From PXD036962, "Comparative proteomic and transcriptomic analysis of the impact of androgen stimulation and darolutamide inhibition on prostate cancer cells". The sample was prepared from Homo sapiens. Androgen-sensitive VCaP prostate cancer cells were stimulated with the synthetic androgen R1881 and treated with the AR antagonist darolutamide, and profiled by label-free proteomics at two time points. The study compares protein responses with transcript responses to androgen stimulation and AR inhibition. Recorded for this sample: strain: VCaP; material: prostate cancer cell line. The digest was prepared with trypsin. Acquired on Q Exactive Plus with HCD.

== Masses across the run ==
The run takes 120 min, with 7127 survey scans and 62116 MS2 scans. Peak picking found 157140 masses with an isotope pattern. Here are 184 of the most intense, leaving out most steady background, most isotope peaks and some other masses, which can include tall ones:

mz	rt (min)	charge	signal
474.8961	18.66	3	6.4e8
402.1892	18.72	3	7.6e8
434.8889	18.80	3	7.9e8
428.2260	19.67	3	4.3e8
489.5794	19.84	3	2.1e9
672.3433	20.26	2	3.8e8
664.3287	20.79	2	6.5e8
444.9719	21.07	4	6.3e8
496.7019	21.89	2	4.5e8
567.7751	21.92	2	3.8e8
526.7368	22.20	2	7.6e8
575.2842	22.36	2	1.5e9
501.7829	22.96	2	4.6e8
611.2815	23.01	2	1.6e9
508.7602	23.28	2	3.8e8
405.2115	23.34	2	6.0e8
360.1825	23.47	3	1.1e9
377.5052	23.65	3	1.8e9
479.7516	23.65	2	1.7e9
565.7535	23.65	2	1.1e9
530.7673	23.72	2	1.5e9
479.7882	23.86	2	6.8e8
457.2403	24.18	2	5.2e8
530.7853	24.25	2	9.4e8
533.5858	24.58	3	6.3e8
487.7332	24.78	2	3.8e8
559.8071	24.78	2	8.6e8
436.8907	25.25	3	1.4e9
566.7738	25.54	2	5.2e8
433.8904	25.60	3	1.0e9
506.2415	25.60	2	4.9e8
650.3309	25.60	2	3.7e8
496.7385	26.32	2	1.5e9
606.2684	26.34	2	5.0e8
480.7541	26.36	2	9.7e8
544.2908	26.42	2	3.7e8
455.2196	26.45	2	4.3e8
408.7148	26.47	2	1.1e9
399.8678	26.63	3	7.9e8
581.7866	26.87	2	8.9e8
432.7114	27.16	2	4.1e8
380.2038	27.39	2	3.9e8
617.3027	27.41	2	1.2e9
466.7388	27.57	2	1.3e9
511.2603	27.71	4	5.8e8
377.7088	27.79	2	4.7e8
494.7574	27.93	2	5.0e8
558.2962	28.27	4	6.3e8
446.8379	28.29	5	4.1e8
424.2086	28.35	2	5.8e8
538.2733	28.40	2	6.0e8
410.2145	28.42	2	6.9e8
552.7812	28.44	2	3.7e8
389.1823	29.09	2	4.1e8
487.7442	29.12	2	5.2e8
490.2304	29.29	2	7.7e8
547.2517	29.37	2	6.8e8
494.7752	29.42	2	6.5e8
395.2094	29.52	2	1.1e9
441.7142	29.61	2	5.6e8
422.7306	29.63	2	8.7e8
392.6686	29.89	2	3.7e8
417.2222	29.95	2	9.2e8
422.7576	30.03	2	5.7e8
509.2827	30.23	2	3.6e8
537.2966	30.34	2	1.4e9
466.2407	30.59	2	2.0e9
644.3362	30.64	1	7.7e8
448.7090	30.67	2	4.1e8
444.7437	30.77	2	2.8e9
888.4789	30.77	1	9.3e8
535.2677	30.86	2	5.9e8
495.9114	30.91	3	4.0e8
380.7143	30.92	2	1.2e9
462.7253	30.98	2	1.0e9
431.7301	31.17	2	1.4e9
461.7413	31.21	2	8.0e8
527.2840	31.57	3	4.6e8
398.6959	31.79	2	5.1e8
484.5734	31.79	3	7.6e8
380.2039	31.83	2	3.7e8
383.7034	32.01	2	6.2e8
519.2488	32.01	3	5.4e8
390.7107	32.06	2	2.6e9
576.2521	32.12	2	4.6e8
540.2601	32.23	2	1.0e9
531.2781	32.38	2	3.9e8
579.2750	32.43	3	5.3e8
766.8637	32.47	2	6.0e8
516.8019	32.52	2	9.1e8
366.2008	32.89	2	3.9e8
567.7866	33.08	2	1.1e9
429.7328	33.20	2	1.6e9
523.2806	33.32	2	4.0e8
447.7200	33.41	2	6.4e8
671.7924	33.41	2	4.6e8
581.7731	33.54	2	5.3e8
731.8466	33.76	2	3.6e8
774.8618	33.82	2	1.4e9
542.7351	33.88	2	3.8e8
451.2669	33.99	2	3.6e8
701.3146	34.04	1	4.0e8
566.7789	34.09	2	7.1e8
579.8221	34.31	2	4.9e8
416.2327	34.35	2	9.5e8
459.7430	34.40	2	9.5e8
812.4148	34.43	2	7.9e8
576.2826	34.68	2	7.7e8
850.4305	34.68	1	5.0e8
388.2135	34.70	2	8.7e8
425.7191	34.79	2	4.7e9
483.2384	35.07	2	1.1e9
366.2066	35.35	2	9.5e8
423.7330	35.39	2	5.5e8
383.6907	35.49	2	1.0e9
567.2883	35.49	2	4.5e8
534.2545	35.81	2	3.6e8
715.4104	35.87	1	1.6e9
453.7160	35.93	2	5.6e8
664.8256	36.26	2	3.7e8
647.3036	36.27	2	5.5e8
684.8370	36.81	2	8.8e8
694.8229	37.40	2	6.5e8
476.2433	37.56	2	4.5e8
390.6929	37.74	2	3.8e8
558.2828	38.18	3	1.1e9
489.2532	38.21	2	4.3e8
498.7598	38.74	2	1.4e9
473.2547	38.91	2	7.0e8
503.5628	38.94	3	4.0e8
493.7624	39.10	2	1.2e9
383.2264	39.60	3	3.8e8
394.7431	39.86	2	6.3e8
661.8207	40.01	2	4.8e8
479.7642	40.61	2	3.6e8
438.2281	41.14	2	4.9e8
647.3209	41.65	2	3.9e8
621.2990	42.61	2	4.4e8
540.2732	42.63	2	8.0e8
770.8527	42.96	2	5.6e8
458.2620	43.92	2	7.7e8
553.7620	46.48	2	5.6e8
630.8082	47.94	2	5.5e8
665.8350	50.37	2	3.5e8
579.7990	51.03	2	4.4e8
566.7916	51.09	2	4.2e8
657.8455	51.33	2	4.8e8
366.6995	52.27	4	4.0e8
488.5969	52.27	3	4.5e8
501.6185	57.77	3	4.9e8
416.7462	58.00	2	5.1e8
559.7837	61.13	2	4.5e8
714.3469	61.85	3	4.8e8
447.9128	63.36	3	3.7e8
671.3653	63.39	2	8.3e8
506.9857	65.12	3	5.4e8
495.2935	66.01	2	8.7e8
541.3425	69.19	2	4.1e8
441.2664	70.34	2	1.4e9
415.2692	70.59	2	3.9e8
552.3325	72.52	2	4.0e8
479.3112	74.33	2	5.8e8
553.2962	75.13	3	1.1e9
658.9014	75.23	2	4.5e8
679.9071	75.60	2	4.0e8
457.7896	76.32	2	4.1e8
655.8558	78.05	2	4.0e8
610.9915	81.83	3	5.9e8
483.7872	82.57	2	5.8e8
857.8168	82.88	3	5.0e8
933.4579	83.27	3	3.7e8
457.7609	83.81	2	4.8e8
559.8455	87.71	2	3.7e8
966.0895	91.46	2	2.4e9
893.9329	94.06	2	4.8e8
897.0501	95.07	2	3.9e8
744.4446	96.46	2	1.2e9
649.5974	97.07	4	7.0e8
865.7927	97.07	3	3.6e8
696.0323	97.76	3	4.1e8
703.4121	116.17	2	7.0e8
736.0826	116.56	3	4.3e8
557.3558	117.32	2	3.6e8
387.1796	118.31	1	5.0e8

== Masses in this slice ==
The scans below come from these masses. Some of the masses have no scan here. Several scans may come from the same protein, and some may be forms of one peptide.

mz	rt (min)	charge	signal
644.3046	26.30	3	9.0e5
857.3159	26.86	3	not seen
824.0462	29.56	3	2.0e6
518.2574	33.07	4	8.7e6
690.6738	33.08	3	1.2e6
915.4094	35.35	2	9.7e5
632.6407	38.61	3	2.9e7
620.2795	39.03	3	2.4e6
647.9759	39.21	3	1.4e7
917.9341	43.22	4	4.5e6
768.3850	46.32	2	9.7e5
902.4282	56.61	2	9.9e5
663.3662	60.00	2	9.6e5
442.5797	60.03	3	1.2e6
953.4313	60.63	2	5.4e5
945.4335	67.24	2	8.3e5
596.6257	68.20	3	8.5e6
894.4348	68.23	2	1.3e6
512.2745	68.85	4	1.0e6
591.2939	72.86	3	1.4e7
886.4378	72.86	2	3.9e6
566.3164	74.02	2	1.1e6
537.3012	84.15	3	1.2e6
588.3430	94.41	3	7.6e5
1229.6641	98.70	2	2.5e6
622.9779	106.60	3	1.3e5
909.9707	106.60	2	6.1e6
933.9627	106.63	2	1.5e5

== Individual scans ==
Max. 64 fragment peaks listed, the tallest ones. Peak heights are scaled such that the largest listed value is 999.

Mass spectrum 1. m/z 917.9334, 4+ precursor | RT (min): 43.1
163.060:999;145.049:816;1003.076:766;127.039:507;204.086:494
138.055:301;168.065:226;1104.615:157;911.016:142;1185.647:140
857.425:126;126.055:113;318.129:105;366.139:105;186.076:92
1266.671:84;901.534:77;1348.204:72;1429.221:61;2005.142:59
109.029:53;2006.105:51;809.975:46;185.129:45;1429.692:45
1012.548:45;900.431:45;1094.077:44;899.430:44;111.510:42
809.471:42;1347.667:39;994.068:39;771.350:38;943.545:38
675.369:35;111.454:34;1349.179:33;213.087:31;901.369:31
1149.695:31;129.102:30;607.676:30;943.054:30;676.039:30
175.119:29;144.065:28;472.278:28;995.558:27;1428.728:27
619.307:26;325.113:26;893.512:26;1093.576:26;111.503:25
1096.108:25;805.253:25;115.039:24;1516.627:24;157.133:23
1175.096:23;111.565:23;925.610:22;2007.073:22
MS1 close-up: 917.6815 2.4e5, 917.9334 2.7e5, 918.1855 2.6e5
Proposed sequence: none found

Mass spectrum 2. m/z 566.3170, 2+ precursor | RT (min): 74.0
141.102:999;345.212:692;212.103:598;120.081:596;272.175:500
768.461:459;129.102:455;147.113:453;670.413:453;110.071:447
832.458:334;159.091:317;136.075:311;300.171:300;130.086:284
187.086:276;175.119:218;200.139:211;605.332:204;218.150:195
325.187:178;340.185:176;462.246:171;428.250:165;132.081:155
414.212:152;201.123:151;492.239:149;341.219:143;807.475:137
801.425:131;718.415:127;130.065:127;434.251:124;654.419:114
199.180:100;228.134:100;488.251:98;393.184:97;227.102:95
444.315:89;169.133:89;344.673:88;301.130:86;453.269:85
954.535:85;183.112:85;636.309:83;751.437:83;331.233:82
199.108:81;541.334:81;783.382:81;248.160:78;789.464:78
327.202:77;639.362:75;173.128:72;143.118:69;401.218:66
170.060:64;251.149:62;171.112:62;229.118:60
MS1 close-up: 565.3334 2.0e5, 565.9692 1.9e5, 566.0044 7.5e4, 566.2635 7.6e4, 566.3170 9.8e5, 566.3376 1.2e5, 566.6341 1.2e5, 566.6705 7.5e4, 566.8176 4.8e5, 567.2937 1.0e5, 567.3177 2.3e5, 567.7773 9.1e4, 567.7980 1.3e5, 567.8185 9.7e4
Proposed sequence: LWNLLM[Oxidation]PTK, 99%
From: ELMO domain-containing protein 2 (ELMOD2, Q8IZ81)
Fragment annotation: [(129.10, "y1-H2O"), (130.09, "y1-NH3"), (147.11, "y1"), (159.09, "immonium W"), (248.16, "y2"), (272.18, "a2"), (300.17, "b2"), (327.20, "y3-H2O"), (341.22, "NLL internal"), (345.21, "y3"), (414.21, "b3"), (428.25, "y4-CH4SO"), (488.25, "NLLM[Oxidation] internal"), (541.33, "y5-CH4SO"), (605.33, "y5"), (654.42, "y6-CH4SO"), (718.42, "y6"), (768.46, "y7-CH4SO"), (832.46, "y7"), (954.54, "y8-CH4SO")]

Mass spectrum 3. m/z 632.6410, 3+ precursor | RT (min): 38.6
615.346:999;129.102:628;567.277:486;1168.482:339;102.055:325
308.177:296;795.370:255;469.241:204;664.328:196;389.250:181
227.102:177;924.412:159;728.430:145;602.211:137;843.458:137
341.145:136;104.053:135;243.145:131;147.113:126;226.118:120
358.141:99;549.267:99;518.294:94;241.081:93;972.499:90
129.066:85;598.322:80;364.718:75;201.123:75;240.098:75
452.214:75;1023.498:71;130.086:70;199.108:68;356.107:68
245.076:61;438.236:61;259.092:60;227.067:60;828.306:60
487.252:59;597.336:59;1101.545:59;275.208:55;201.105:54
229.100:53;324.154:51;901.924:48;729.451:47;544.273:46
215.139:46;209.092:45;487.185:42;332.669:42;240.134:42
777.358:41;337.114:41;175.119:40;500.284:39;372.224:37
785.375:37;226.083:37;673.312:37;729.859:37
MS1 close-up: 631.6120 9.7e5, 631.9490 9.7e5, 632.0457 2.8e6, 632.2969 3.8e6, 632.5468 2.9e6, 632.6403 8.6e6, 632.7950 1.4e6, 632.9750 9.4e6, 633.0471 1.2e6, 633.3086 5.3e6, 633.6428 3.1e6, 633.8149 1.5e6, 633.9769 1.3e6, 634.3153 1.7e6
Proposed sequence: ET[Dehydrated]KPEPMEEDLPENKK, 40%; E[Dehydrated]TKPEPMEEDLPENKK, 30%; ETKPE[Dehydrated]PMEEDLPENKK, 15%
Too few site-determining ions to place the modification firmly.
From: Stress-induced-phosphoprotein 1 (STIP1, P31948)
Fragment annotation, taking the likeliest candidate: [(102.06, "a1"), (104.05, "immonium M"), (129.10, "y1-H2O"), (130.09, "y1-NH3"), (147.11, "y1"), (199.11, "PE-CO internal"), (201.11, "PM-CO internal"), (209.09, "PE-H2O internal"), (227.07, "ED-H2O internal"), (227.10, "PE internal"), (229.10, "PM internal"), (241.08, "EE-H2O internal"), (243.15, "NK internal"), (245.08, "ED internal"), (259.09, "EE internal"), (275.21, "y2"), (308.18, "y5 2+"), (324.15, "b3-NH3"), (332.67, "b6 2+"), (341.15, "PEN internal"), (358.14, "EPM internal"), (364.72, "y6 2+"), (372.22, "y3-NH3"), (389.25, "y3"), (438.24, "b4"), (469.24, "PENK internal"), (487.19, "EPME internal"), (500.28, "y4-H2O"), (518.29, "y4"), (549.27, "b5-H2O"), (567.28, "b5"), (597.34, "y5-H2O"), (598.32, "y5-NH3"), (602.21, "PMEED internal"), (615.35, "y5"), (664.33, "b6"), (728.43, "y6"), (777.36, "b7-H2O"), (795.37, "b7"), (843.46, "y7"), (924.41, "b8"), (972.50, "y8"), (1101.55, "y9"), (1168.48, "b10")]

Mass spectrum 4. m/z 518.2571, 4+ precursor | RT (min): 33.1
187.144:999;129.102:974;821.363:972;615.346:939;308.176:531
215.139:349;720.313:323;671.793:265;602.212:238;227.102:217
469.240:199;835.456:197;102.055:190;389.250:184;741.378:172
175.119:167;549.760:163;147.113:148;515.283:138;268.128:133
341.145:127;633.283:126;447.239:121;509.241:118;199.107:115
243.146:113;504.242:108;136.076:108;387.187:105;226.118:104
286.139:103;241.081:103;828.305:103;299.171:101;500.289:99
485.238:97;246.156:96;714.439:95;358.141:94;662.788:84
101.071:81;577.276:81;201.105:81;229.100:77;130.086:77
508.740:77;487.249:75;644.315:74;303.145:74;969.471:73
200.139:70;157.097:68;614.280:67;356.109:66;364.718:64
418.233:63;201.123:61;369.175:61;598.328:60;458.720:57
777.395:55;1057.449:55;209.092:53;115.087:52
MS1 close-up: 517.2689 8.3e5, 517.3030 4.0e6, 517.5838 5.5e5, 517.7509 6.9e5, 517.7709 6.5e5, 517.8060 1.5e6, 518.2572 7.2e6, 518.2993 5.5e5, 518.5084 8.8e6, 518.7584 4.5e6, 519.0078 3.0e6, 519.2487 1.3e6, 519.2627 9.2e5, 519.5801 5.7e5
Proposed sequence: [Formyl]-KETKPEPMEEDLPENKK, 90%
From: Stress-induced-phosphoprotein 1 (STIP1, P31948)
Fragment annotation: [(102.06, "immonium E"), (129.10, "a1"), (130.09, "y1-NH3"), (147.11, "y1"), (157.10, "b1"), (199.11, "PE-CO internal"), (201.11, "PM-CO internal"), (209.09, "PE-H2O internal"), (227.10, "PE internal"), (229.10, "PM internal"), (243.15, "NK internal"), (268.13, "b2-H2O"), (286.14, "b2"), (299.17, "y5-H2O 2+"), (308.18, "y5 2+"), (341.15, "PEN internal"), (358.14, "EPM internal"), (364.72, "y6 2+"), (369.18, "b3-H2O"), (387.19, "b3"), (389.25, "y3"), (469.24, "PENK internal"), (485.24, "b8 2+"), (515.28, "b4"), (549.76, "b9 2+"), (602.21, "PMEED internal"), (614.28, "b10 2+"), (615.35, "y5"), (662.79, "b11-H2O 2+"), (671.79, "b11 2+"), (741.38, "b6"), (969.47, "b8")]

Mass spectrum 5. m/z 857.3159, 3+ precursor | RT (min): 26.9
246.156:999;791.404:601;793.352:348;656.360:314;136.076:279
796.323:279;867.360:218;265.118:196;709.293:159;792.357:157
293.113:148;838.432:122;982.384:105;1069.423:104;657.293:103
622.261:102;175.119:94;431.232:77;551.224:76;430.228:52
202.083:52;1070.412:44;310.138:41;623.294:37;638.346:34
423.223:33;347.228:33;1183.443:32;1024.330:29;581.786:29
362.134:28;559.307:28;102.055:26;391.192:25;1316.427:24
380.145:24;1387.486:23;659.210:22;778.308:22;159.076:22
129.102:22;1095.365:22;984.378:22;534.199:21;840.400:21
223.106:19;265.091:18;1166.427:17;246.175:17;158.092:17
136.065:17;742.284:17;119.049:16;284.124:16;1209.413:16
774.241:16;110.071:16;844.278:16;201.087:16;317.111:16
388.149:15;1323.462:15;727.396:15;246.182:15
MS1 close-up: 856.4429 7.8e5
Proposed sequence: YESYGM[Oxidation]HSDDDANSDASSAC[Carbamidomethyl]SER, 99%
From: CLIP-associating protein 2 (CLASP2, O75122)
Fragment annotation: [(102.06, "immonium E"), (110.07, "immonium H"), (136.08, "immonium Y"), (158.09, "y1-NH3"), (175.12, "y1"), (265.12, "a2"), (293.11, "b2"), (317.11, "NSD internal"), (362.13, "b3-H2O"), (380.15, "b3"), (391.19, "y3"), (534.20, "y4-NH3"), (551.22, "y4"), (622.26, "y5"), (709.29, "y6"), (778.31, "y7-H2O"), (796.32, "y7"), (867.36, "y8"), (982.38, "y9"), (1069.42, "y10"), (1166.43, "y11-NH3"), (1316.43, "b11"), (1387.49, "b12")]

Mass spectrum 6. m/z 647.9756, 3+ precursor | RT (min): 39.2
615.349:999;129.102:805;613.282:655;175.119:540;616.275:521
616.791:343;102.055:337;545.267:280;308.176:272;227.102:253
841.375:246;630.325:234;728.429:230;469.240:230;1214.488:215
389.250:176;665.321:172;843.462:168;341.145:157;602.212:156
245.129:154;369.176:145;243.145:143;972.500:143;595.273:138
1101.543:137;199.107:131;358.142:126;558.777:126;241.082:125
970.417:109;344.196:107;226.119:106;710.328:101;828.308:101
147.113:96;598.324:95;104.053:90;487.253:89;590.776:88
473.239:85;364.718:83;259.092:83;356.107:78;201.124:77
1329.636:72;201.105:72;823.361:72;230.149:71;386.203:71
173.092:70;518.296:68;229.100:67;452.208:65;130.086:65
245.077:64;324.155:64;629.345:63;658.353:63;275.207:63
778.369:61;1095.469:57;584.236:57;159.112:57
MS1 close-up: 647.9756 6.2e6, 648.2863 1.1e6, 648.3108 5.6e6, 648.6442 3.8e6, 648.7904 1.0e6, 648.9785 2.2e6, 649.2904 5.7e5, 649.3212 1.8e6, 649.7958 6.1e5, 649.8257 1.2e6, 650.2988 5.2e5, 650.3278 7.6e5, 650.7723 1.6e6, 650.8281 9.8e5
Against scan 4, this peptide measures about 128.09 Da lighter. Shared peaks include that scan's y1, y3, y5, y5 2+ and y6 2+. Shifted by that mass: that scan's b3 to 259.09 (b2 here), b6 to 613.28 (b5 here), b8 to 841.38 (b7 here).
Proposed sequence: [Formyl]-ETKPEPMEEDLPENKK, 85%; anything else, 15%
From: Stress-induced-phosphoprotein 1 (STIP1, P31948)
Fragment annotation: [(102.06, "immonium E"), (104.05, "immonium M"), (129.10, "y1-H2O"), (130.09, "y1-NH3"), (147.11, "y1"), (199.11, "PE-CO internal"), (201.11, "PM-CO internal"), (227.10, "PE internal"), (229.10, "PM internal"), (230.15, "TK internal"), (241.08, "b2-H2O"), (243.15, "NK internal"), (245.08, "ED internal"), (259.09, "b2"), (275.21, "y2"), (308.18, "y5 2+"), (324.16, "PEP internal"), (341.15, "PEN internal"), (358.14, "EPM internal"), (364.72, "y6 2+"), (369.18, "b3-H2O"), (389.25, "y3"), (469.24, "PENK internal"), (518.30, "y4"), (584.24, "PEPME internal"), (595.27, "b5-H2O"), (598.32, "y5-NH3"), (602.21, "PMEED internal"), (613.28, "b5"), (615.35, "y5"), (616.79, "y10 2+"), (665.32, "y11 2+"), (728.43, "y6"), (778.37, "y13 2+"), (823.36, "b7-H2O"), (841.38, "b7"), (843.46, "y7"), (970.42, "b8"), (972.50, "y8"), (1101.54, "y9"), (1214.49, "b10"), (1329.64, "y11")]

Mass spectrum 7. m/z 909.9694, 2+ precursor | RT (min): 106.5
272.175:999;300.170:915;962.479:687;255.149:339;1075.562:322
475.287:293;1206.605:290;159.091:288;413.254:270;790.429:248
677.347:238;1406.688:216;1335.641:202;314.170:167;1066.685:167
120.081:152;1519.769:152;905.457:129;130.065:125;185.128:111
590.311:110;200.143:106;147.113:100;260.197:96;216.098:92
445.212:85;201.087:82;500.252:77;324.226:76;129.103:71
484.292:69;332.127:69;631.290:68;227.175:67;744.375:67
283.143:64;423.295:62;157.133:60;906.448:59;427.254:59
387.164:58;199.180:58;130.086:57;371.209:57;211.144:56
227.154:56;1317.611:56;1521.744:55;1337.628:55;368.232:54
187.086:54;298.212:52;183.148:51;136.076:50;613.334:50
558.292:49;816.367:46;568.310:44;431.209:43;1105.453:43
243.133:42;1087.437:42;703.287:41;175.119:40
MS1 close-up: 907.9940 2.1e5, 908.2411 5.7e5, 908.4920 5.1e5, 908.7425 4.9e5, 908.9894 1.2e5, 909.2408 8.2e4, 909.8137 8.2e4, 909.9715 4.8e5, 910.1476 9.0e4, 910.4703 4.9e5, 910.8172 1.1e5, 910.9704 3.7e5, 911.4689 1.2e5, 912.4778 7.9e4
Proposed sequence: WLLAEMLGDLSDSQLK, 99%
From: Eukaryotic translation initiation factor 3 subunit K (EIF3K, Q9UBQ5)
Fragment annotation: [(129.10, "y1-H2O"), (130.09, "y1-NH3"), (147.11, "y1"), (157.13, "LA-CO internal"), (159.09, "immonium W"), (185.13, "LA internal"), (199.18, "LL-CO internal"), (201.09, "AE internal"), (216.10, "SQ internal"), (227.18, "LL internal"), (260.20, "y2"), (272.18, "a2"), (298.21, "LLA internal"), (300.17, "b2"), (314.17, "LAE internal"), (332.13, "AEM internal"), (413.25, "b3"), (427.25, "LLAE internal"), (445.21, "LAEM internal"), (475.29, "y4"), (484.29, "b4"), (590.31, "y5"), (613.33, "b5"), (677.35, "y6"), (744.38, "b6"), (790.43, "y7"), (905.46, "y8"), (962.48, "y9"), (1075.56, "y10"), (1206.61, "y11"), (1335.64, "y12"), (1406.69, "y13"), (1519.77, "y14")]

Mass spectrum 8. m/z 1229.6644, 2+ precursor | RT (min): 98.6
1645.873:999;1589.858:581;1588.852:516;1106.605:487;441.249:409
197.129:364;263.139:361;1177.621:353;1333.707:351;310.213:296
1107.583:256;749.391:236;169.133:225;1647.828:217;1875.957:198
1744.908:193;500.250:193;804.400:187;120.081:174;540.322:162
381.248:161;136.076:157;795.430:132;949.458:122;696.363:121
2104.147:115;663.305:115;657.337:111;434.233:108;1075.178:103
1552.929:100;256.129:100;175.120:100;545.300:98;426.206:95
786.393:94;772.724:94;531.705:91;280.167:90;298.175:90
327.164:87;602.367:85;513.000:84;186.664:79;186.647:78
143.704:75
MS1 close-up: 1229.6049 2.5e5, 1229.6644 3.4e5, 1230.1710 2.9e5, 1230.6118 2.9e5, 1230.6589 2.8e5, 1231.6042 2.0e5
Proposed sequence: ATTPVIMVGPGTGVAPFIGFIQER, 90%
From: NADPH--cytochrome P450 reductase (POR, P16435)
Fragment annotation: [(120.08, "immonium F"), (169.13, "PV-CO internal"), (175.12, "y1"), (197.13, "PV internal"), (256.13, "b3-H2O"), (298.18, "TPV internal"), (310.21, "PVI internal"), (441.25, "PVIM internal"), (540.32, "PVIMV internal"), (545.30, "y4"), (696.36, "b7-H2O"), (749.39, "y6"), (795.43, "b8-H2O"), (1106.61, "y9"), (1107.58, "b12-H2O"), (1177.62, "y10"), (1333.71, "y12"), (1588.85, "y15"), (1589.86, "y15 13C"), (1645.87, "y16"), (1744.91, "y17"), (1875.96, "y18")]

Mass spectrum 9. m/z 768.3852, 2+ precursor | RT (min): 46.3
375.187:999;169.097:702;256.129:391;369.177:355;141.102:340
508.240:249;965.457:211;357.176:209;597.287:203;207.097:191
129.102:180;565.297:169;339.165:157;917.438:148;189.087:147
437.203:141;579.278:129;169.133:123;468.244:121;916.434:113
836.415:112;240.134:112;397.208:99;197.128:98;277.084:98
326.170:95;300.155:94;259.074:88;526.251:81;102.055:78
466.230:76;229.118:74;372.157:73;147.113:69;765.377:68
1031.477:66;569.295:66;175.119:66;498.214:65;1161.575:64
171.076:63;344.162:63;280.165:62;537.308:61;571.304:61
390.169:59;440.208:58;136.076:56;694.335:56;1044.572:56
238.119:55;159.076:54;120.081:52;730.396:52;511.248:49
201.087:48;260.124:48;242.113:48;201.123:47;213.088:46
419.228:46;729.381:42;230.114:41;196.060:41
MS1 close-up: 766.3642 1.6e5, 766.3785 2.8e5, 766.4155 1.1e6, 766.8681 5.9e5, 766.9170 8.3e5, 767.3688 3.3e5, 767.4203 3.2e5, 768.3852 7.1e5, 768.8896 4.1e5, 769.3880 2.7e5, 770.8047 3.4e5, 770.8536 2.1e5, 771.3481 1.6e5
Proposed sequence: EPVEAAPAAEPVPAST, 99%
From: ATP-dependent Clp protease proteolytic subunit, mitochondrial (CLPP, Q16740)
Fragment annotation: [(102.06, "a1"), (189.09, "y2-H2O"), (207.10, "y2"), (238.12, "PAS-H2O internal"), (240.13, "AAP internal"), (256.13, "PAS internal"), (260.12, "y3-H2O"), (300.16, "VEA internal"), (326.17, "b3"), (357.18, "y4-H2O"), (369.18, "EAAP internal"), (375.19, "y4"), (397.21, "PVEA internal"), (437.20, "b4-H2O"), (466.23, "PAAEP internal"), (468.24, "PVEAA internal"), (508.24, "b5-H2O"), (526.25, "b5"), (565.30, "PVEAAP internal"), (569.30, "a6"), (571.30, "y6"), (579.28, "b6-H2O"), (597.29, "b6"), (694.34, "b7"), (765.38, "b8"), (836.42, "b9"), (965.46, "b10"), (1161.58, "b12")]

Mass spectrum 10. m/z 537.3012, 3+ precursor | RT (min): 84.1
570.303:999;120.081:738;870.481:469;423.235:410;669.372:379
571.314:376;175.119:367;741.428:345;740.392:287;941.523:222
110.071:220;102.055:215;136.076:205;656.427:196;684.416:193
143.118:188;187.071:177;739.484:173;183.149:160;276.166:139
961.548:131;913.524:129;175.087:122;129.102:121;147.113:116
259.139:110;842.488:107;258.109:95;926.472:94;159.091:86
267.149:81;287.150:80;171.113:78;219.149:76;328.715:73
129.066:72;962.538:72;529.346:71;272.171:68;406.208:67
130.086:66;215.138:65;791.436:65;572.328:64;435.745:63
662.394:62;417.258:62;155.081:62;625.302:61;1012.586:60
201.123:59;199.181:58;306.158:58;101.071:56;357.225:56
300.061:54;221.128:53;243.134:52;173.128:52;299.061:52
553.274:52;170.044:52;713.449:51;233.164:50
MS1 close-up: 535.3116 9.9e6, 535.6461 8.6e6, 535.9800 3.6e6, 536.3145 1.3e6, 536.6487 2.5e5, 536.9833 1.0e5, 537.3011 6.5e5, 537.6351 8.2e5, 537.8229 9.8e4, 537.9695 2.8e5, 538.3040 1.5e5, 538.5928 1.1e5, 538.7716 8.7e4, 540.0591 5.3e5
Proposed sequence: FRLPGLGEAVFFTR, 99%
From: Autophagy-related protein 9A (ATG9A, Q7Z3C6)
Fragment annotation: [(102.06, "immonium E"), (120.08, "immonium F"), (143.12, "GL-CO internal"), (155.08, "PG internal"), (171.11, "GL internal"), (175.12, "y1"), (187.07, "GE internal"), (258.11, "GEA internal"), (259.14, "y2-NH3"), (276.17, "y2"), (287.15, "b2-NH3"), (406.21, "y3-NH3"), (417.26, "b3"), (423.24, "y3"), (435.75, "b8 2+"), (553.27, "y4-NH3"), (570.30, "y4"), (656.43, "a6"), (669.37, "y5"), (684.42, "b6"), (842.49, "a8"), (870.48, "b8"), (913.52, "a9"), (926.47, "y8"), (941.52, "b9")]

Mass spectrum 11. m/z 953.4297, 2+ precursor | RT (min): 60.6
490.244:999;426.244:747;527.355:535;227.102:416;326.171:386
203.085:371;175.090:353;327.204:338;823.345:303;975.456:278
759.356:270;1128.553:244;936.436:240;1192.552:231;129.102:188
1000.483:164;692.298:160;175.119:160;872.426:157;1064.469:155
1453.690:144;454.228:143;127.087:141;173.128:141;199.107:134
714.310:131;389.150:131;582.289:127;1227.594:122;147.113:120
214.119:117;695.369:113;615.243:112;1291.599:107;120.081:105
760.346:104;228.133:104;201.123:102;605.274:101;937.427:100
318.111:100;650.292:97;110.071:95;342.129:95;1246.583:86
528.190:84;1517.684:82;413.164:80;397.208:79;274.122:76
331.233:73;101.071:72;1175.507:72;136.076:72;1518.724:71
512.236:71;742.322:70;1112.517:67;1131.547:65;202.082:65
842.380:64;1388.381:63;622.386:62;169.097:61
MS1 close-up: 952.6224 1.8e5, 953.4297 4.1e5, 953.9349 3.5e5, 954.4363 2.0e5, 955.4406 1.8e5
Proposed sequence: AMADPEVQQIMSDPAM[Oxidation]R, 99%
From: Stress-induced-phosphoprotein 1 (STIP1, P31948)
Fragment annotation: [(101.07, "immonium Q"), (175.09, "a2"), (175.12, "y1"), (203.09, "b2"), (274.12, "b3"), (318.11, "MAD internal"), (326.17, "PEV internal"), (342.13, "DPE internal"), (389.15, "b4"), (413.16, "ADPE internal"), (426.24, "y4-CH4SO"), (454.23, "PEVQ internal"), (490.24, "y4"), (582.29, "PEVQQ internal"), (605.27, "y5"), (615.24, "b6"), (692.30, "y6"), (695.37, "PEVQQI internal"), (714.31, "b7"), (759.36, "y13 2+"), (823.35, "y7"), (842.38, "b8"), (872.43, "y8-CH4SO"), (936.44, "y8"), (1000.48, "y9-CH4SO"), (1064.47, "y9"), (1128.55, "y10-CH4SO"), (1175.51, "y10-NH3"), (1192.55, "y10"), (1291.60, "y11"), (1517.68, "y13")]

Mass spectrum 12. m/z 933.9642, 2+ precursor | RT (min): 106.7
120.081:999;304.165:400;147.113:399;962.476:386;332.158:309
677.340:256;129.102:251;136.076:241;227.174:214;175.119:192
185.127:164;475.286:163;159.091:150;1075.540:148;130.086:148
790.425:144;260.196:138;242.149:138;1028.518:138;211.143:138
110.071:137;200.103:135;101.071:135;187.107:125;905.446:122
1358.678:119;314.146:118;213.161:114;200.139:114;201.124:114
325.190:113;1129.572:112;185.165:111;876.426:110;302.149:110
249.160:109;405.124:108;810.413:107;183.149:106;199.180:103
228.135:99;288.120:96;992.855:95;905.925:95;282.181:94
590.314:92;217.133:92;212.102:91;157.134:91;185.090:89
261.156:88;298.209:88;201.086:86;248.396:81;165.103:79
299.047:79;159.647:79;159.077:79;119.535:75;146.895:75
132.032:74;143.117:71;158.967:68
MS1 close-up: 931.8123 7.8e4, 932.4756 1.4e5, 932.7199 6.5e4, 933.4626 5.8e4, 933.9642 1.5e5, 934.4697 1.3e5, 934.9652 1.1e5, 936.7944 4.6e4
Against scan 7, the neutral mass is about 47.99 Da heavier. Shared peaks include that scan's y1, y2, y4, y5, y6 and y7.
Proposed sequence: W[Dioxidation]LLAEM[Oxidation]LGDLSDSQLK, 85%; anything else, 15%
From: Eukaryotic translation initiation factor 3 subunit K (EIF3K, Q9UBQ5)
Fragment annotation: [(101.07, "immonium Q"), (129.10, "y1-H2O"), (130.09, "y1-NH3"), (147.11, "y1"), (159.09, "immonium W"), (260.20, "y2"), (298.21, "LLA internal"), (304.17, "a2"), (314.15, "b2-H2O"), (332.16, "b2"), (475.29, "y4"), (590.31, "y5"), (677.34, "y6"), (790.43, "y7"), (905.45, "b7"), (962.48, "b8"), (1358.68, "y13-CH4SO")]

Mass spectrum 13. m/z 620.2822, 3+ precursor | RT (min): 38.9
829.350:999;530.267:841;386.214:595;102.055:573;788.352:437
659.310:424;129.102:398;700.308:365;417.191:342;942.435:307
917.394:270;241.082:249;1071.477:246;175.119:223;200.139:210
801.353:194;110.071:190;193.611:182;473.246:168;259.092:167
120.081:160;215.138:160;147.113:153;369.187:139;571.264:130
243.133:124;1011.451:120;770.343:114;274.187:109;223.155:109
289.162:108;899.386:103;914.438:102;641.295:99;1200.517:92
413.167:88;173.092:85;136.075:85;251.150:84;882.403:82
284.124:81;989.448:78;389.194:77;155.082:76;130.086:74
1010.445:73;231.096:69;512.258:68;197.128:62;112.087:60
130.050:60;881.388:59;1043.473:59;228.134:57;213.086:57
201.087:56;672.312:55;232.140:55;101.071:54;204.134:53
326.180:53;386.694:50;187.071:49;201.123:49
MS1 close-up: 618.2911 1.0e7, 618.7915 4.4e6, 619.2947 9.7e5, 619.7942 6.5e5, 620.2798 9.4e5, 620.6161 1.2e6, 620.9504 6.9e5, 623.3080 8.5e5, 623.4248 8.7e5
Proposed sequence: RMEPGEELEEEGSPGGR, 99%
From: UPF0696 protein C11orf68 (C11orf68, Q9H3H3)
Fragment annotation: [(102.06, "immonium E"), (112.09, "immonium R-NH3"), (155.08, "PG internal"), (175.12, "y1"), (187.07, "GE internal"), (193.61, "y4 2+"), (215.14, "EL-CO internal"), (231.10, "EE-CO internal"), (232.14, "y2"), (241.08, "EE-H2O internal"), (243.13, "EL internal"), (259.09, "EE internal"), (284.12, "EPG internal"), (289.16, "y3"), (369.19, "y4-NH3"), (386.21, "y4"), (389.19, "a3"), (413.17, "EPGE internal"), (417.19, "b3"), (473.25, "y5"), (512.26, "y6-H2O"), (530.27, "y6"), (571.26, "b5"), (641.30, "y7-H2O"), (659.31, "y7"), (672.31, "a6"), (700.31, "b6"), (770.34, "y8-H2O"), (788.35, "y8"), (801.35, "a7"), (829.35, "b7"), (899.39, "y9-H2O"), (914.44, "a8"), (917.39, "y9"), (942.44, "b8"), (1071.48, "b9"), (1200.52, "b10")]

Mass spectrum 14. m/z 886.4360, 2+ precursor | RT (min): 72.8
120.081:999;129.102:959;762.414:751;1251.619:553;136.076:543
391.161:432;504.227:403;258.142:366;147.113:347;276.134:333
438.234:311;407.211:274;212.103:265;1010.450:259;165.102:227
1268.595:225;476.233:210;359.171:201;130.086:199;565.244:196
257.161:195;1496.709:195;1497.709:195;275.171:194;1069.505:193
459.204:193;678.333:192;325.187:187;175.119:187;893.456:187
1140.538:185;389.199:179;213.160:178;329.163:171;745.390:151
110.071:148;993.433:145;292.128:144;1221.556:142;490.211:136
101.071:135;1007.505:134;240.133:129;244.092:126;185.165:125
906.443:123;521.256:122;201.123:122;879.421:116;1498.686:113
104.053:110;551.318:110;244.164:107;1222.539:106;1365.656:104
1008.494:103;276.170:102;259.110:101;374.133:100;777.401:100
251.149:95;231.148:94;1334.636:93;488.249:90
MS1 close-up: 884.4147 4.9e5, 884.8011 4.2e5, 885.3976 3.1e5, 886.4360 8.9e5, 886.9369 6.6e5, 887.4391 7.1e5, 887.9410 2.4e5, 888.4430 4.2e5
Proposed sequence: KFMNPFNMPNLYQK, 99%
From: Stress-induced-phosphoprotein 1 (STIP1, P31948)
Fragment annotation: [(101.07, "immonium Q"), (104.05, "immonium M"), (120.08, "immonium F"), (129.10, "y1-H2O"), (130.09, "y1-NH3"), (136.08, "immonium Y"), (147.11, "y1"), (212.10, "NP internal"), (257.16, "y2-H2O"), (258.14, "y2-NH3"), (275.17, "y2"), (276.17, "b2"), (292.13, "YQ internal"), (325.19, "PNL internal"), (359.17, "NPF internal"), (389.20, "b3-H2O"), (407.21, "b3"), (438.23, "y3"), (488.25, "PNLY internal"), (490.21, "FMNP internal"), (504.23, "b4-NH3"), (521.26, "b4"), (551.32, "y4"), (745.39, "y6-NH3"), (762.41, "y6"), (879.42, "b7"), (893.46, "y7"), (993.43, "b8-NH3"), (1007.51, "y8"), (1010.45, "b8"), (1221.56, "b10"), (1251.62, "y10"), (1334.64, "b11"), (1365.66, "y11"), (1496.71, "y12"), (1497.71, "b12")]

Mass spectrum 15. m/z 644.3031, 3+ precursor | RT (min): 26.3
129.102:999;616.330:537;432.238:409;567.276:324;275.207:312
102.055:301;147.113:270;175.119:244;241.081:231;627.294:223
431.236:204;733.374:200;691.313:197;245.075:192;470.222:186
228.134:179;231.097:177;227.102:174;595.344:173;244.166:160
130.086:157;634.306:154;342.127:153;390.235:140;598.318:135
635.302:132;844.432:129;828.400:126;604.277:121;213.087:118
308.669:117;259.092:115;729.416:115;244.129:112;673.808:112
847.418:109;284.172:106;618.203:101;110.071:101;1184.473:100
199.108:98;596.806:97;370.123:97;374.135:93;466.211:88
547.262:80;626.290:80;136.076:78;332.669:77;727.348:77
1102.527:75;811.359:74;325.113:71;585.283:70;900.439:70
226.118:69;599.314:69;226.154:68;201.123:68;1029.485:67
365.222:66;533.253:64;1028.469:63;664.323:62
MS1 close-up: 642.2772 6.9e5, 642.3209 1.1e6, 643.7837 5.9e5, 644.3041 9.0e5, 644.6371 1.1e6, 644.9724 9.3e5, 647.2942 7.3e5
Proposed sequence: ETKPEPM[Oxidation]EEDLPEN[Deamidated]KK, 98%
From: Stress-induced-phosphoprotein 1 (STIP1, P31948)
Fragment annotation: [(102.06, "a1"), (129.10, "y1-H2O"), (130.09, "y1-NH3"), (147.11, "y1"), (213.09, "b2-H2O"), (231.10, "b2"), (275.21, "y2"), (308.67, "y5 2+"), (332.67, "b6-H2O 2+"), (342.13, "PEN[Deamidated] internal"), (374.14, "EPM[Oxidation] internal"), (390.24, "y3"), (470.22, "PEN[Deamidated]K internal"), (567.28, "b5-H2O"), (585.28, "b5"), (598.32, "y5-H2O"), (616.33, "y5"), (618.20, "PM[Oxidation]EED internal"), (664.32, "b6-H2O"), (673.81, "y11 2+"), (729.42, "y6"), (811.36, "b7-H2O"), (844.43, "y7"), (1102.53, "y9"), (1184.47, "b10-H2O")]

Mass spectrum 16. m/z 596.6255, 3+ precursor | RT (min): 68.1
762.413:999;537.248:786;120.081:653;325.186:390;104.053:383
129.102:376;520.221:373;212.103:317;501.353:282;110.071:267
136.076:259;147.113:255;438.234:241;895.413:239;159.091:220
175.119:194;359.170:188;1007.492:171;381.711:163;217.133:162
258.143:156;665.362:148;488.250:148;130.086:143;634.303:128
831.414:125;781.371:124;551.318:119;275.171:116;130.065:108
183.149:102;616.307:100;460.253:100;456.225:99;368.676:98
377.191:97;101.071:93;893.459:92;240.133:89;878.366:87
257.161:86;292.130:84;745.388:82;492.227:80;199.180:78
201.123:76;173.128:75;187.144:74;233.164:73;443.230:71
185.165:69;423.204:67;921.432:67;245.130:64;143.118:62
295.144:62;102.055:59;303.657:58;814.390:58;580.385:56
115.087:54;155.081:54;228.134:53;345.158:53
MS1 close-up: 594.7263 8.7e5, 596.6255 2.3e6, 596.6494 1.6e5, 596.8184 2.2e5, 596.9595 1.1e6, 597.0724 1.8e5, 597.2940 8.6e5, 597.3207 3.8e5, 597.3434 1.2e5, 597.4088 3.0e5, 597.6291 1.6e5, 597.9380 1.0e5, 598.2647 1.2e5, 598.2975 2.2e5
Compared with scan 14, the neutral mass is about 16.00 Da heavier. Recurring here: scan 14's y1, y2, y3, y4, y6, y7 and y8. Shifted by that mass: scan 14's b3 to 423.20, b4 to 537.25, b7 to 895.41.
Proposed sequence: KFM[Oxidation]NPFNMPNLYQK, 99%
From: Stress-induced-phosphoprotein 1 (STIP1, P31948)
Fragment annotation: [(101.07, "immonium Q"), (104.05, "immonium M"), (120.08, "immonium F"), (129.10, "y1-H2O"), (130.09, "y1-NH3"), (136.08, "immonium Y"), (147.11, "y1"), (212.10, "NP internal"), (217.13, "PF-CO internal"), (228.13, "NL internal"), (245.13, "PF internal"), (257.16, "y2-H2O"), (258.14, "y2-NH3"), (275.17, "y2"), (292.13, "YQ internal"), (325.19, "PNL internal"), (359.17, "NPF internal"), (381.71, "y6 2+"), (423.20, "b3"), (438.23, "y3"), (456.23, "MPNL internal"), (488.25, "PNLY internal"), (520.22, "b4-NH3"), (537.25, "b4"), (551.32, "y4"), (616.31, "PNLYQ internal"), (634.30, "b5"), (665.36, "y5"), (745.39, "y6-NH3"), (762.41, "y6"), (781.37, "b6"), (831.41, "b7-CH4SO"), (893.46, "y7"), (895.41, "b7"), (1007.49, "y8")]

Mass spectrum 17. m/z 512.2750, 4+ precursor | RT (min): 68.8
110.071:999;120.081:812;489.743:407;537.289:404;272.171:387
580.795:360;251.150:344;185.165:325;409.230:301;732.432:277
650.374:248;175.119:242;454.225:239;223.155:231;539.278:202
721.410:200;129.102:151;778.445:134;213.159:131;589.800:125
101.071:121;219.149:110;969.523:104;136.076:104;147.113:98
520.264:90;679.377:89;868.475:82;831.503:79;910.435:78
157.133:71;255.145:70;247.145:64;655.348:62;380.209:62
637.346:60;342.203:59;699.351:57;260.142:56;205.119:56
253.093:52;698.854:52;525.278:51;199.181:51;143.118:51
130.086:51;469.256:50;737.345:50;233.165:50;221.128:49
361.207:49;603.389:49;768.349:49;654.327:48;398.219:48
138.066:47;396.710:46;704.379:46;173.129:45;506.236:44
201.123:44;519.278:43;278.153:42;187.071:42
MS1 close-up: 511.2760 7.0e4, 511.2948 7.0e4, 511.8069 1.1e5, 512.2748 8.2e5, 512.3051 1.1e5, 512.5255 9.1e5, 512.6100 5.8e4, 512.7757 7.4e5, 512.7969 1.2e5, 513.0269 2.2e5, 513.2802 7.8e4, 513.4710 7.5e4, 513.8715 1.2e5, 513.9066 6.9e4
Proposed sequence: HLFASVHDAVTFALQHPR, 99%
From: Solute carrier family 26 member 6 (SLC26A6, Q9BXS9)
Fragment annotation: [(101.07, "immonium Q"), (110.07, "immonium H"), (120.08, "immonium F"), (173.13, "VT-CO internal"), (175.12, "y1"), (187.07, "DA internal"), (201.12, "VT internal"), (205.12, "y3 2+"), (223.16, "a2"), (251.15, "b2"), (253.09, "HD internal"), (255.15, "y2-NH3"), (272.17, "y2"), (361.21, "y6 2+"), (380.21, "b3-H2O"), (396.71, "b7 2+"), (398.22, "b3"), (409.23, "y3"), (454.23, "b8 2+"), (469.26, "b4"), (489.74, "b9 2+"), (519.28, "y4-H2O"), (520.26, "y4-NH3"), (537.29, "y4"), (539.28, "b10 2+"), (580.80, "b11-H2O 2+"), (589.80, "b11 2+"), (637.35, "b6-H2O"), (650.37, "y5"), (654.33, "b12-H2O 2+"), (698.85, "b13 2+"), (699.35, "b13 2+ 13C"), (704.38, "y6-NH3"), (721.41, "y6"), (868.48, "y7"), (969.52, "y8")]

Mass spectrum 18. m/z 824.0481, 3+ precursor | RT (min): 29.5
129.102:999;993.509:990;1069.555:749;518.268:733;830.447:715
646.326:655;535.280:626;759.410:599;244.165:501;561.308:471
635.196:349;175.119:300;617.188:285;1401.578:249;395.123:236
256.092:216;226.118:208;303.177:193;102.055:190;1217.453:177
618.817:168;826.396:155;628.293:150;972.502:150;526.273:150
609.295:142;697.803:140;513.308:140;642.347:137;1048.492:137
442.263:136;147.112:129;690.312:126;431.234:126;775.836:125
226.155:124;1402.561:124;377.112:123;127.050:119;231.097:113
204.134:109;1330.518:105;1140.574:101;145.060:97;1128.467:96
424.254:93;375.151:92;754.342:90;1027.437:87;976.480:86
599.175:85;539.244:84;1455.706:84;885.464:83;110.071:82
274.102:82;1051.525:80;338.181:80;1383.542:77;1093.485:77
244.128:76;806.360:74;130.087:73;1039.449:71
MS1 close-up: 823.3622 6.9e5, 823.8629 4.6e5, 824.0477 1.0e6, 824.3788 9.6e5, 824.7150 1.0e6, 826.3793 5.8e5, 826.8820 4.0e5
Proposed sequence: GSETGSETHESDLAPSDKEAPTPK, 99%
From: Protein PRRC2A (PRRC2A, P48634)
Fragment annotation: [(102.06, "immonium E"), (110.07, "immonium H"), (127.05, "b2-H2O"), (129.10, "y1-H2O"), (130.09, "y1-NH3"), (145.06, "b2"), (147.11, "y1"), (226.16, "y2-H2O"), (244.17, "y2"), (256.09, "b3-H2O"), (274.10, "b3"), (375.15, "b4"), (424.25, "y4-H2O"), (442.26, "y4"), (513.31, "y5"), (526.27, "y10-H2O 2+"), (535.28, "y10 2+"), (618.82, "y12-NH3 2+"), (628.29, "PSDKEA internal"), (642.35, "y6"), (885.46, "y8"), (972.50, "y9"), (976.48, "y18 2+"), (1048.49, "y20 2+"), (1051.53, "y10-H2O"), (1069.56, "y10"), (1140.57, "y11"), (1217.45, "b12"), (1330.52, "b13"), (1383.54, "b14-H2O"), (1401.58, "b14"), (1455.71, "y14")]

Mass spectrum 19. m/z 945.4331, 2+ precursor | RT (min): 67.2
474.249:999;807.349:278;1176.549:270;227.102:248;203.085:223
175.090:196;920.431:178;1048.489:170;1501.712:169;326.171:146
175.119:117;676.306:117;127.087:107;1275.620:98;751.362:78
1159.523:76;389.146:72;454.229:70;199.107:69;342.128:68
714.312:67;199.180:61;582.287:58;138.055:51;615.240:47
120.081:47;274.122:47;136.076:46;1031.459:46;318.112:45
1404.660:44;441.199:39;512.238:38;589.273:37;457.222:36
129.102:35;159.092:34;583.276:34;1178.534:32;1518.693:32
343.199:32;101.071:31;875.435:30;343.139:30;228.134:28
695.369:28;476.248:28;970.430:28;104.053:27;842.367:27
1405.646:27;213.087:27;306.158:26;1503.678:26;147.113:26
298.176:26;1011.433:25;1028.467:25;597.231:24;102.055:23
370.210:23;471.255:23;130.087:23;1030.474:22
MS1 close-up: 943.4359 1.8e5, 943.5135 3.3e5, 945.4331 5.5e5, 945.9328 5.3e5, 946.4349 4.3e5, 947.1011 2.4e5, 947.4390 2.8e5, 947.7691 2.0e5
Compared with scan 11, this peptide measures about 15.99 Da lighter. Recurring here: scan 11's b2, b3, b4, b6, b7, b8 and y1. Moved by the same mass: scan 11's y4 to 474.25, y5 to 589.27, y6 to 676.31, y7 to 807.35, y8 to 920.43.
Proposed sequence: AMADPEVQQIMSDPAMR, 99%
From: Stress-induced-phosphoprotein 1 (STIP1, P31948)
Fragment annotation: [(101.07, "immonium Q"), (102.06, "immonium E"), (104.05, "immonium M"), (175.09, "a2"), (175.12, "y1"), (199.11, "PE-CO internal"), (203.09, "b2"), (213.09, "DP internal"), (227.10, "PE internal"), (228.13, "VQ internal"), (274.12, "b3"), (306.16, "y2"), (318.11, "MAD internal"), (326.17, "PEV internal"), (342.13, "DPE internal"), (370.21, "QQI internal"), (389.15, "b4"), (441.20, "DPEV internal"), (454.23, "PEVQ internal"), (457.22, "y4-NH3"), (474.25, "y4"), (582.29, "PEVQQ internal"), (589.27, "y5"), (597.23, "b6-H2O"), (615.24, "b6"), (676.31, "y6"), (695.37, "PEVQQI internal"), (714.31, "b7"), (751.36, "y13 2+"), (807.35, "y7"), (842.37, "b8"), (920.43, "y8"), (970.43, "b9"), (1030.47, "y9-H2O"), (1031.46, "y9-NH3"), (1048.49, "y9"), (1159.52, "y10-NH3"), (1176.55, "y10"), (1275.62, "y11"), (1404.66, "y12"), (1501.71, "y13")]

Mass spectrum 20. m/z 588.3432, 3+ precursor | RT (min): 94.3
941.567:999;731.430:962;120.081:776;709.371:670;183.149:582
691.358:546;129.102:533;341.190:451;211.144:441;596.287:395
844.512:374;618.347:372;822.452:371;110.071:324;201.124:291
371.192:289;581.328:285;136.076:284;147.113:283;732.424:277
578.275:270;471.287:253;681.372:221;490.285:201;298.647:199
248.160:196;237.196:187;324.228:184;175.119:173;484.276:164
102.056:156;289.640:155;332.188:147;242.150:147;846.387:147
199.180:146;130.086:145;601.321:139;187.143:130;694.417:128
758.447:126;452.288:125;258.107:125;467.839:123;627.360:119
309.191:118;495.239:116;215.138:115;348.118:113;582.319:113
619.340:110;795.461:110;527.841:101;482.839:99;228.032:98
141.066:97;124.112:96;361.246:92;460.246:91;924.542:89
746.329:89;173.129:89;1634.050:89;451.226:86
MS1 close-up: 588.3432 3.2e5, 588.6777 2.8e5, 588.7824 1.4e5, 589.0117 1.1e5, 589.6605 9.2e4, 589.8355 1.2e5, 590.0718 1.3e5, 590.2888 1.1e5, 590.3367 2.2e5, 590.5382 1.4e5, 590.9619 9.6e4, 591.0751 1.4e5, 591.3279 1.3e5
Proposed sequence: M[Oxidation]PLHTIIPLLQELTK, 99%
From: WD repeat-containing protein 43 (WDR43, Q15061)
Fragment annotation: [(102.06, "immonium E"), (110.07, "immonium H"), (129.10, "y1-H2O"), (130.09, "y1-NH3"), (147.11, "y1"), (183.15, "PL-CO internal"), (187.14, "TI-CO internal"), (211.14, "PL internal"), (215.14, "TI internal"), (242.15, "LQ internal"), (248.16, "y2"), (258.11, "QE internal"), (289.64, "b5-H2O 2+"), (298.65, "b5 2+"), (324.23, "IIP internal"), (361.25, "y3"), (371.19, "LQE internal"), (452.29, "PLLQ internal"), (471.29, "y8 2+"), (484.28, "LLQE internal"), (490.29, "y4"), (495.24, "b4"), (578.28, "b5-H2O"), (581.33, "PLLQE internal"), (596.29, "b5"), (601.32, "y5-NH3"), (618.35, "y5"), (681.37, "a6"), (691.36, "b6-H2O"), (694.42, "y12-H2O 2+"), (709.37, "b6"), (731.43, "y6"), (822.45, "b7"), (844.51, "y7"), (924.54, "y8-NH3"), (941.57, "y8")]

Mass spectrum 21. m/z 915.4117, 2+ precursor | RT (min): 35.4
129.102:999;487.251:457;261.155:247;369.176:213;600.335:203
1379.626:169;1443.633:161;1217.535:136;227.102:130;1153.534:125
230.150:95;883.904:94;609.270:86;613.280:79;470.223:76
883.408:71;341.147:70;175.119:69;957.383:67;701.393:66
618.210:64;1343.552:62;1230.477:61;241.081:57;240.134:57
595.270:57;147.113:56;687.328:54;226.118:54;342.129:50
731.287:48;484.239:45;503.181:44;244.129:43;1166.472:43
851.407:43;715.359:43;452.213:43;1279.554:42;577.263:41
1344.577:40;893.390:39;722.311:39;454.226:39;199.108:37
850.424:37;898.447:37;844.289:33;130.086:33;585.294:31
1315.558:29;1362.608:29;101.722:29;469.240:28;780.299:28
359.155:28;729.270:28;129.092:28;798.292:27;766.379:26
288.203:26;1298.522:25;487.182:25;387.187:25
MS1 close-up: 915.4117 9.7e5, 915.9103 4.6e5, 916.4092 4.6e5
Compared with scan 6, the neutral mass is about 112.10 Da lighter. Recurring here: scan 6's b5 and y1. Shifted by that mass, divided by the ion's charge: that scan's y11 to 1217.54 (y10 here), y11 2+ to 609.27 (y10 2+ here), y13 2+ to 722.31 (y12 2+ here).
Proposed sequence: [Formyl]-ETKPEPM[Oxidation]EEDLPENK, 85%; ET[Formyl]KPEPM[Oxidation]EEDLPENK, 5%
Too few site-determining ions to place the modification firmly.
From: Stress-induced-phosphoprotein 1 (STIP1, P31948)
Fragment annotation, taking the likeliest candidate: [(129.10, "y1-H2O"), (130.09, "y1-NH3"), (147.11, "y1"), (199.11, "PE-CO internal"), (227.10, "PE internal"), (230.15, "TK internal"), (241.08, "b2-H2O"), (244.13, "y2-NH3"), (261.16, "y2"), (341.15, "PEN internal"), (369.18, "b3-H2O"), (387.19, "b3"), (454.23, "LPEN internal"), (469.24, "y4-H2O"), (470.22, "y4-NH3"), (484.24, "b4"), (487.25, "y4"), (503.18, "EPM[Oxidation]E internal"), (595.27, "b5-H2O"), (600.34, "y5"), (609.27, "y10 2+"), (613.28, "b5"), (618.21, "PM[Oxidation]EED internal"), (715.36, "y6"), (722.31, "y12 2+"), (729.27, "PEPM[Oxidation]EE internal"), (731.29, "PM[Oxidation]EEDL internal"), (883.41, "prec-CH4SO 2+"), (883.90, "prec-CH4SO 2+ 13C"), (1153.53, "y10-CH4SO"), (1217.54, "y10"), (1230.48, "b10"), (1343.55, "b11"), (1379.63, "y12-CH4SO"), (1443.63, "y12")]

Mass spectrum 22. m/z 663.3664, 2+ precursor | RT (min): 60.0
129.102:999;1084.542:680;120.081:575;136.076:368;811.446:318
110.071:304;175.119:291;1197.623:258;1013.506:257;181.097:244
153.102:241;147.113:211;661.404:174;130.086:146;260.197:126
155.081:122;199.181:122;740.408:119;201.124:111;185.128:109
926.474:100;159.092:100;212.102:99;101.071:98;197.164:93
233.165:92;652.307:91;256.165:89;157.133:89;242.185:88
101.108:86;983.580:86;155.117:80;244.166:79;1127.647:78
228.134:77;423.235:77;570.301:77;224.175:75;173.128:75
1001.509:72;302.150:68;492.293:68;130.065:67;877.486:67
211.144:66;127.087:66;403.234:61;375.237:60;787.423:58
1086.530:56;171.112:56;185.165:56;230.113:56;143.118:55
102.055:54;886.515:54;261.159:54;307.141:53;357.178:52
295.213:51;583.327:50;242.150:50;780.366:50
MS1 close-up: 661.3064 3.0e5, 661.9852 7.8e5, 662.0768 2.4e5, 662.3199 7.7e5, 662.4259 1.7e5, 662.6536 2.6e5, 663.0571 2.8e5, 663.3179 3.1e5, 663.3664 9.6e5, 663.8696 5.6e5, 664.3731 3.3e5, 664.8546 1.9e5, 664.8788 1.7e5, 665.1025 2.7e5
Proposed sequence: KLASDAGIFFTR, 99%
From: Endophilin-B2 (SH3GLB2, Q9NR46)
Fragment annotation: [(101.11, "a1"), (120.08, "immonium F"), (175.12, "y1"), (224.18, "b2-H2O"), (242.15, "AGI internal"), (242.19, "b2"), (295.21, "b3-H2O"), (357.18, "DAGI internal"), (423.24, "y3"), (570.30, "y4"), (740.41, "y6"), (811.45, "y7"), (926.47, "y8"), (1013.51, "y9"), (1084.54, "y10"), (1197.62, "y11")]

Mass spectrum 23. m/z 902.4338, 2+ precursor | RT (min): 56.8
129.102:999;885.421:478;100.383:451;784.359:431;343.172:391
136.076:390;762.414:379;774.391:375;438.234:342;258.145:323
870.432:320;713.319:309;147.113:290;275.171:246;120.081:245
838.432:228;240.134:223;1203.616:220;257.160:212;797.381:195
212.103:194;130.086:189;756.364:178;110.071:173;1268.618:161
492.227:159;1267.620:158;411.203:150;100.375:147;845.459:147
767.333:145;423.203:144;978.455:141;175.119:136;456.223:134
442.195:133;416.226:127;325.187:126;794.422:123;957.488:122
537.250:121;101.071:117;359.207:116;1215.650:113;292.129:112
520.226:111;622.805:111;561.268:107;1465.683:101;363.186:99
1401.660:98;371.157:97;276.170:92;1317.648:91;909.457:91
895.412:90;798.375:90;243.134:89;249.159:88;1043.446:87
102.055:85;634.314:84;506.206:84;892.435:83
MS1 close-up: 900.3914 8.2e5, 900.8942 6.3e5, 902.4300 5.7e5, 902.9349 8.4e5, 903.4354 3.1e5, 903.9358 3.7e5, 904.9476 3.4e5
Compared with scan 16, this peptide measures about 16.00 Da heavier. Recurring here: that scan's b3, b4, b7, y1, y2, y3 and y6. Moved by the same mass: that scan's y7 to 909.46.
Proposed sequence: KFM[Oxidation]NPFNM[Oxidation]PNLYQK, 99%
From: Stress-induced-phosphoprotein 1 (STIP1, P31948)
Fragment annotation: [(101.07, "immonium Q"), (120.08, "immonium F"), (129.10, "y1-H2O"), (130.09, "y1-NH3"), (136.08, "immonium Y"), (147.11, "y1"), (257.16, "y2-H2O"), (258.15, "y2-NH3"), (275.17, "y2"), (276.17, "b2"), (325.19, "PNL internal"), (359.21, "b3-CH4SO"), (423.20, "b3"), (438.23, "y3"), (506.21, "FM[Oxidation]NP internal"), (520.23, "b4-NH3"), (537.25, "b4"), (762.41, "y6"), (870.43, "prec-CH4SO 2+"), (895.41, "b7"), (909.46, "y7"), (978.46, "b8-CH4SO"), (1203.62, "y10-CH4SO"), (1267.62, "y10"), (1268.62, "y10 13C"), (1465.68, "b12-CH4SO")]

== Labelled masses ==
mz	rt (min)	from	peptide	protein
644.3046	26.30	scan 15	ETKPEPM[Oxidation]EEDLPEN[Deamidated]KK	STIP1
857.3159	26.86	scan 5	YESYGM[Oxidation]HSDDDANSDASSAC[Carbamidomethyl]SER	CLASP2
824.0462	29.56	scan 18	GSETGSETHESDLAPSDKEAPTPK	PRRC2A
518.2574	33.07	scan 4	[Formyl]-KETKPEPMEEDLPENKK	STIP1
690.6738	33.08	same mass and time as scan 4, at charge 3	[Formyl]-KETKPEPMEEDLPENKK	STIP1
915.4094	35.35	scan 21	[Formyl]-ETKPEPM[Oxidation]EEDLPENK (site uncertain)	STIP1
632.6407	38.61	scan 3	ET[Dehydrated]KPEPMEEDLPENKK (site uncertain)	STIP1
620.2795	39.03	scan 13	RMEPGEELEEEGSPGGR	C11orf68
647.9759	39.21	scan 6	[Formyl]-ETKPEPMEEDLPENKK	STIP1
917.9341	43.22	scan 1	unlabelled	-
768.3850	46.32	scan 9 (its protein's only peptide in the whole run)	EPVEAAPAAEPVPAST	CLPP (rests on one peptide)
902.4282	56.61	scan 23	KFM[Oxidation]NPFNM[Oxidation]PNLYQK	STIP1
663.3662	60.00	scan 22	KLASDAGIFFTR	SH3GLB2
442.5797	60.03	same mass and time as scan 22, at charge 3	KLASDAGIFFTR	SH3GLB2
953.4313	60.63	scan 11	AMADPEVQQIMSDPAM[Oxidation]R	STIP1
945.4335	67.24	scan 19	AMADPEVQQIMSDPAMR	STIP1
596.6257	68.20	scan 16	KFM[Oxidation]NPFNMPNLYQK	STIP1
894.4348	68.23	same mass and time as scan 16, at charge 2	KFM[Oxidation]NPFNMPNLYQK	STIP1
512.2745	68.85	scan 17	HLFASVHDAVTFALQHPR	SLC26A6
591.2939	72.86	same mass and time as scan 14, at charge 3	KFMNPFNMPNLYQK	STIP1
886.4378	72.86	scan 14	KFMNPFNMPNLYQK	STIP1
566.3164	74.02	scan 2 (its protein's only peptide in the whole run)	LWNLLM[Oxidation]PTK	ELMOD2 (rests on one peptide)
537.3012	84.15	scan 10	FRLPGLGEAVFFTR	ATG9A
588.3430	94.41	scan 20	M[Oxidation]PLHTIIPLLQELTK	WDR43
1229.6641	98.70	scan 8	ATTPVIMVGPGTGVAPFIGFIQER	POR
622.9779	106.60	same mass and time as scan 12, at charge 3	W[Dioxidation]LLAEM[Oxidation]LGDLSDSQLK	EIF3K
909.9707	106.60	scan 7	WLLAEMLGDLSDSQLK	EIF3K
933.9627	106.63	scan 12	W[Dioxidation]LLAEM[Oxidation]LGDLSDSQLK	EIF3K

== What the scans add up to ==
- Scans 3, 4, 6, 11, 14, 15, 16, 19, 21 and 23: 5 peptides of Stress-induced-phosphoprotein 1 (STIP1, P31948). These scans cover residues 123-136, 207-223 and 489-505 of its 543 residues.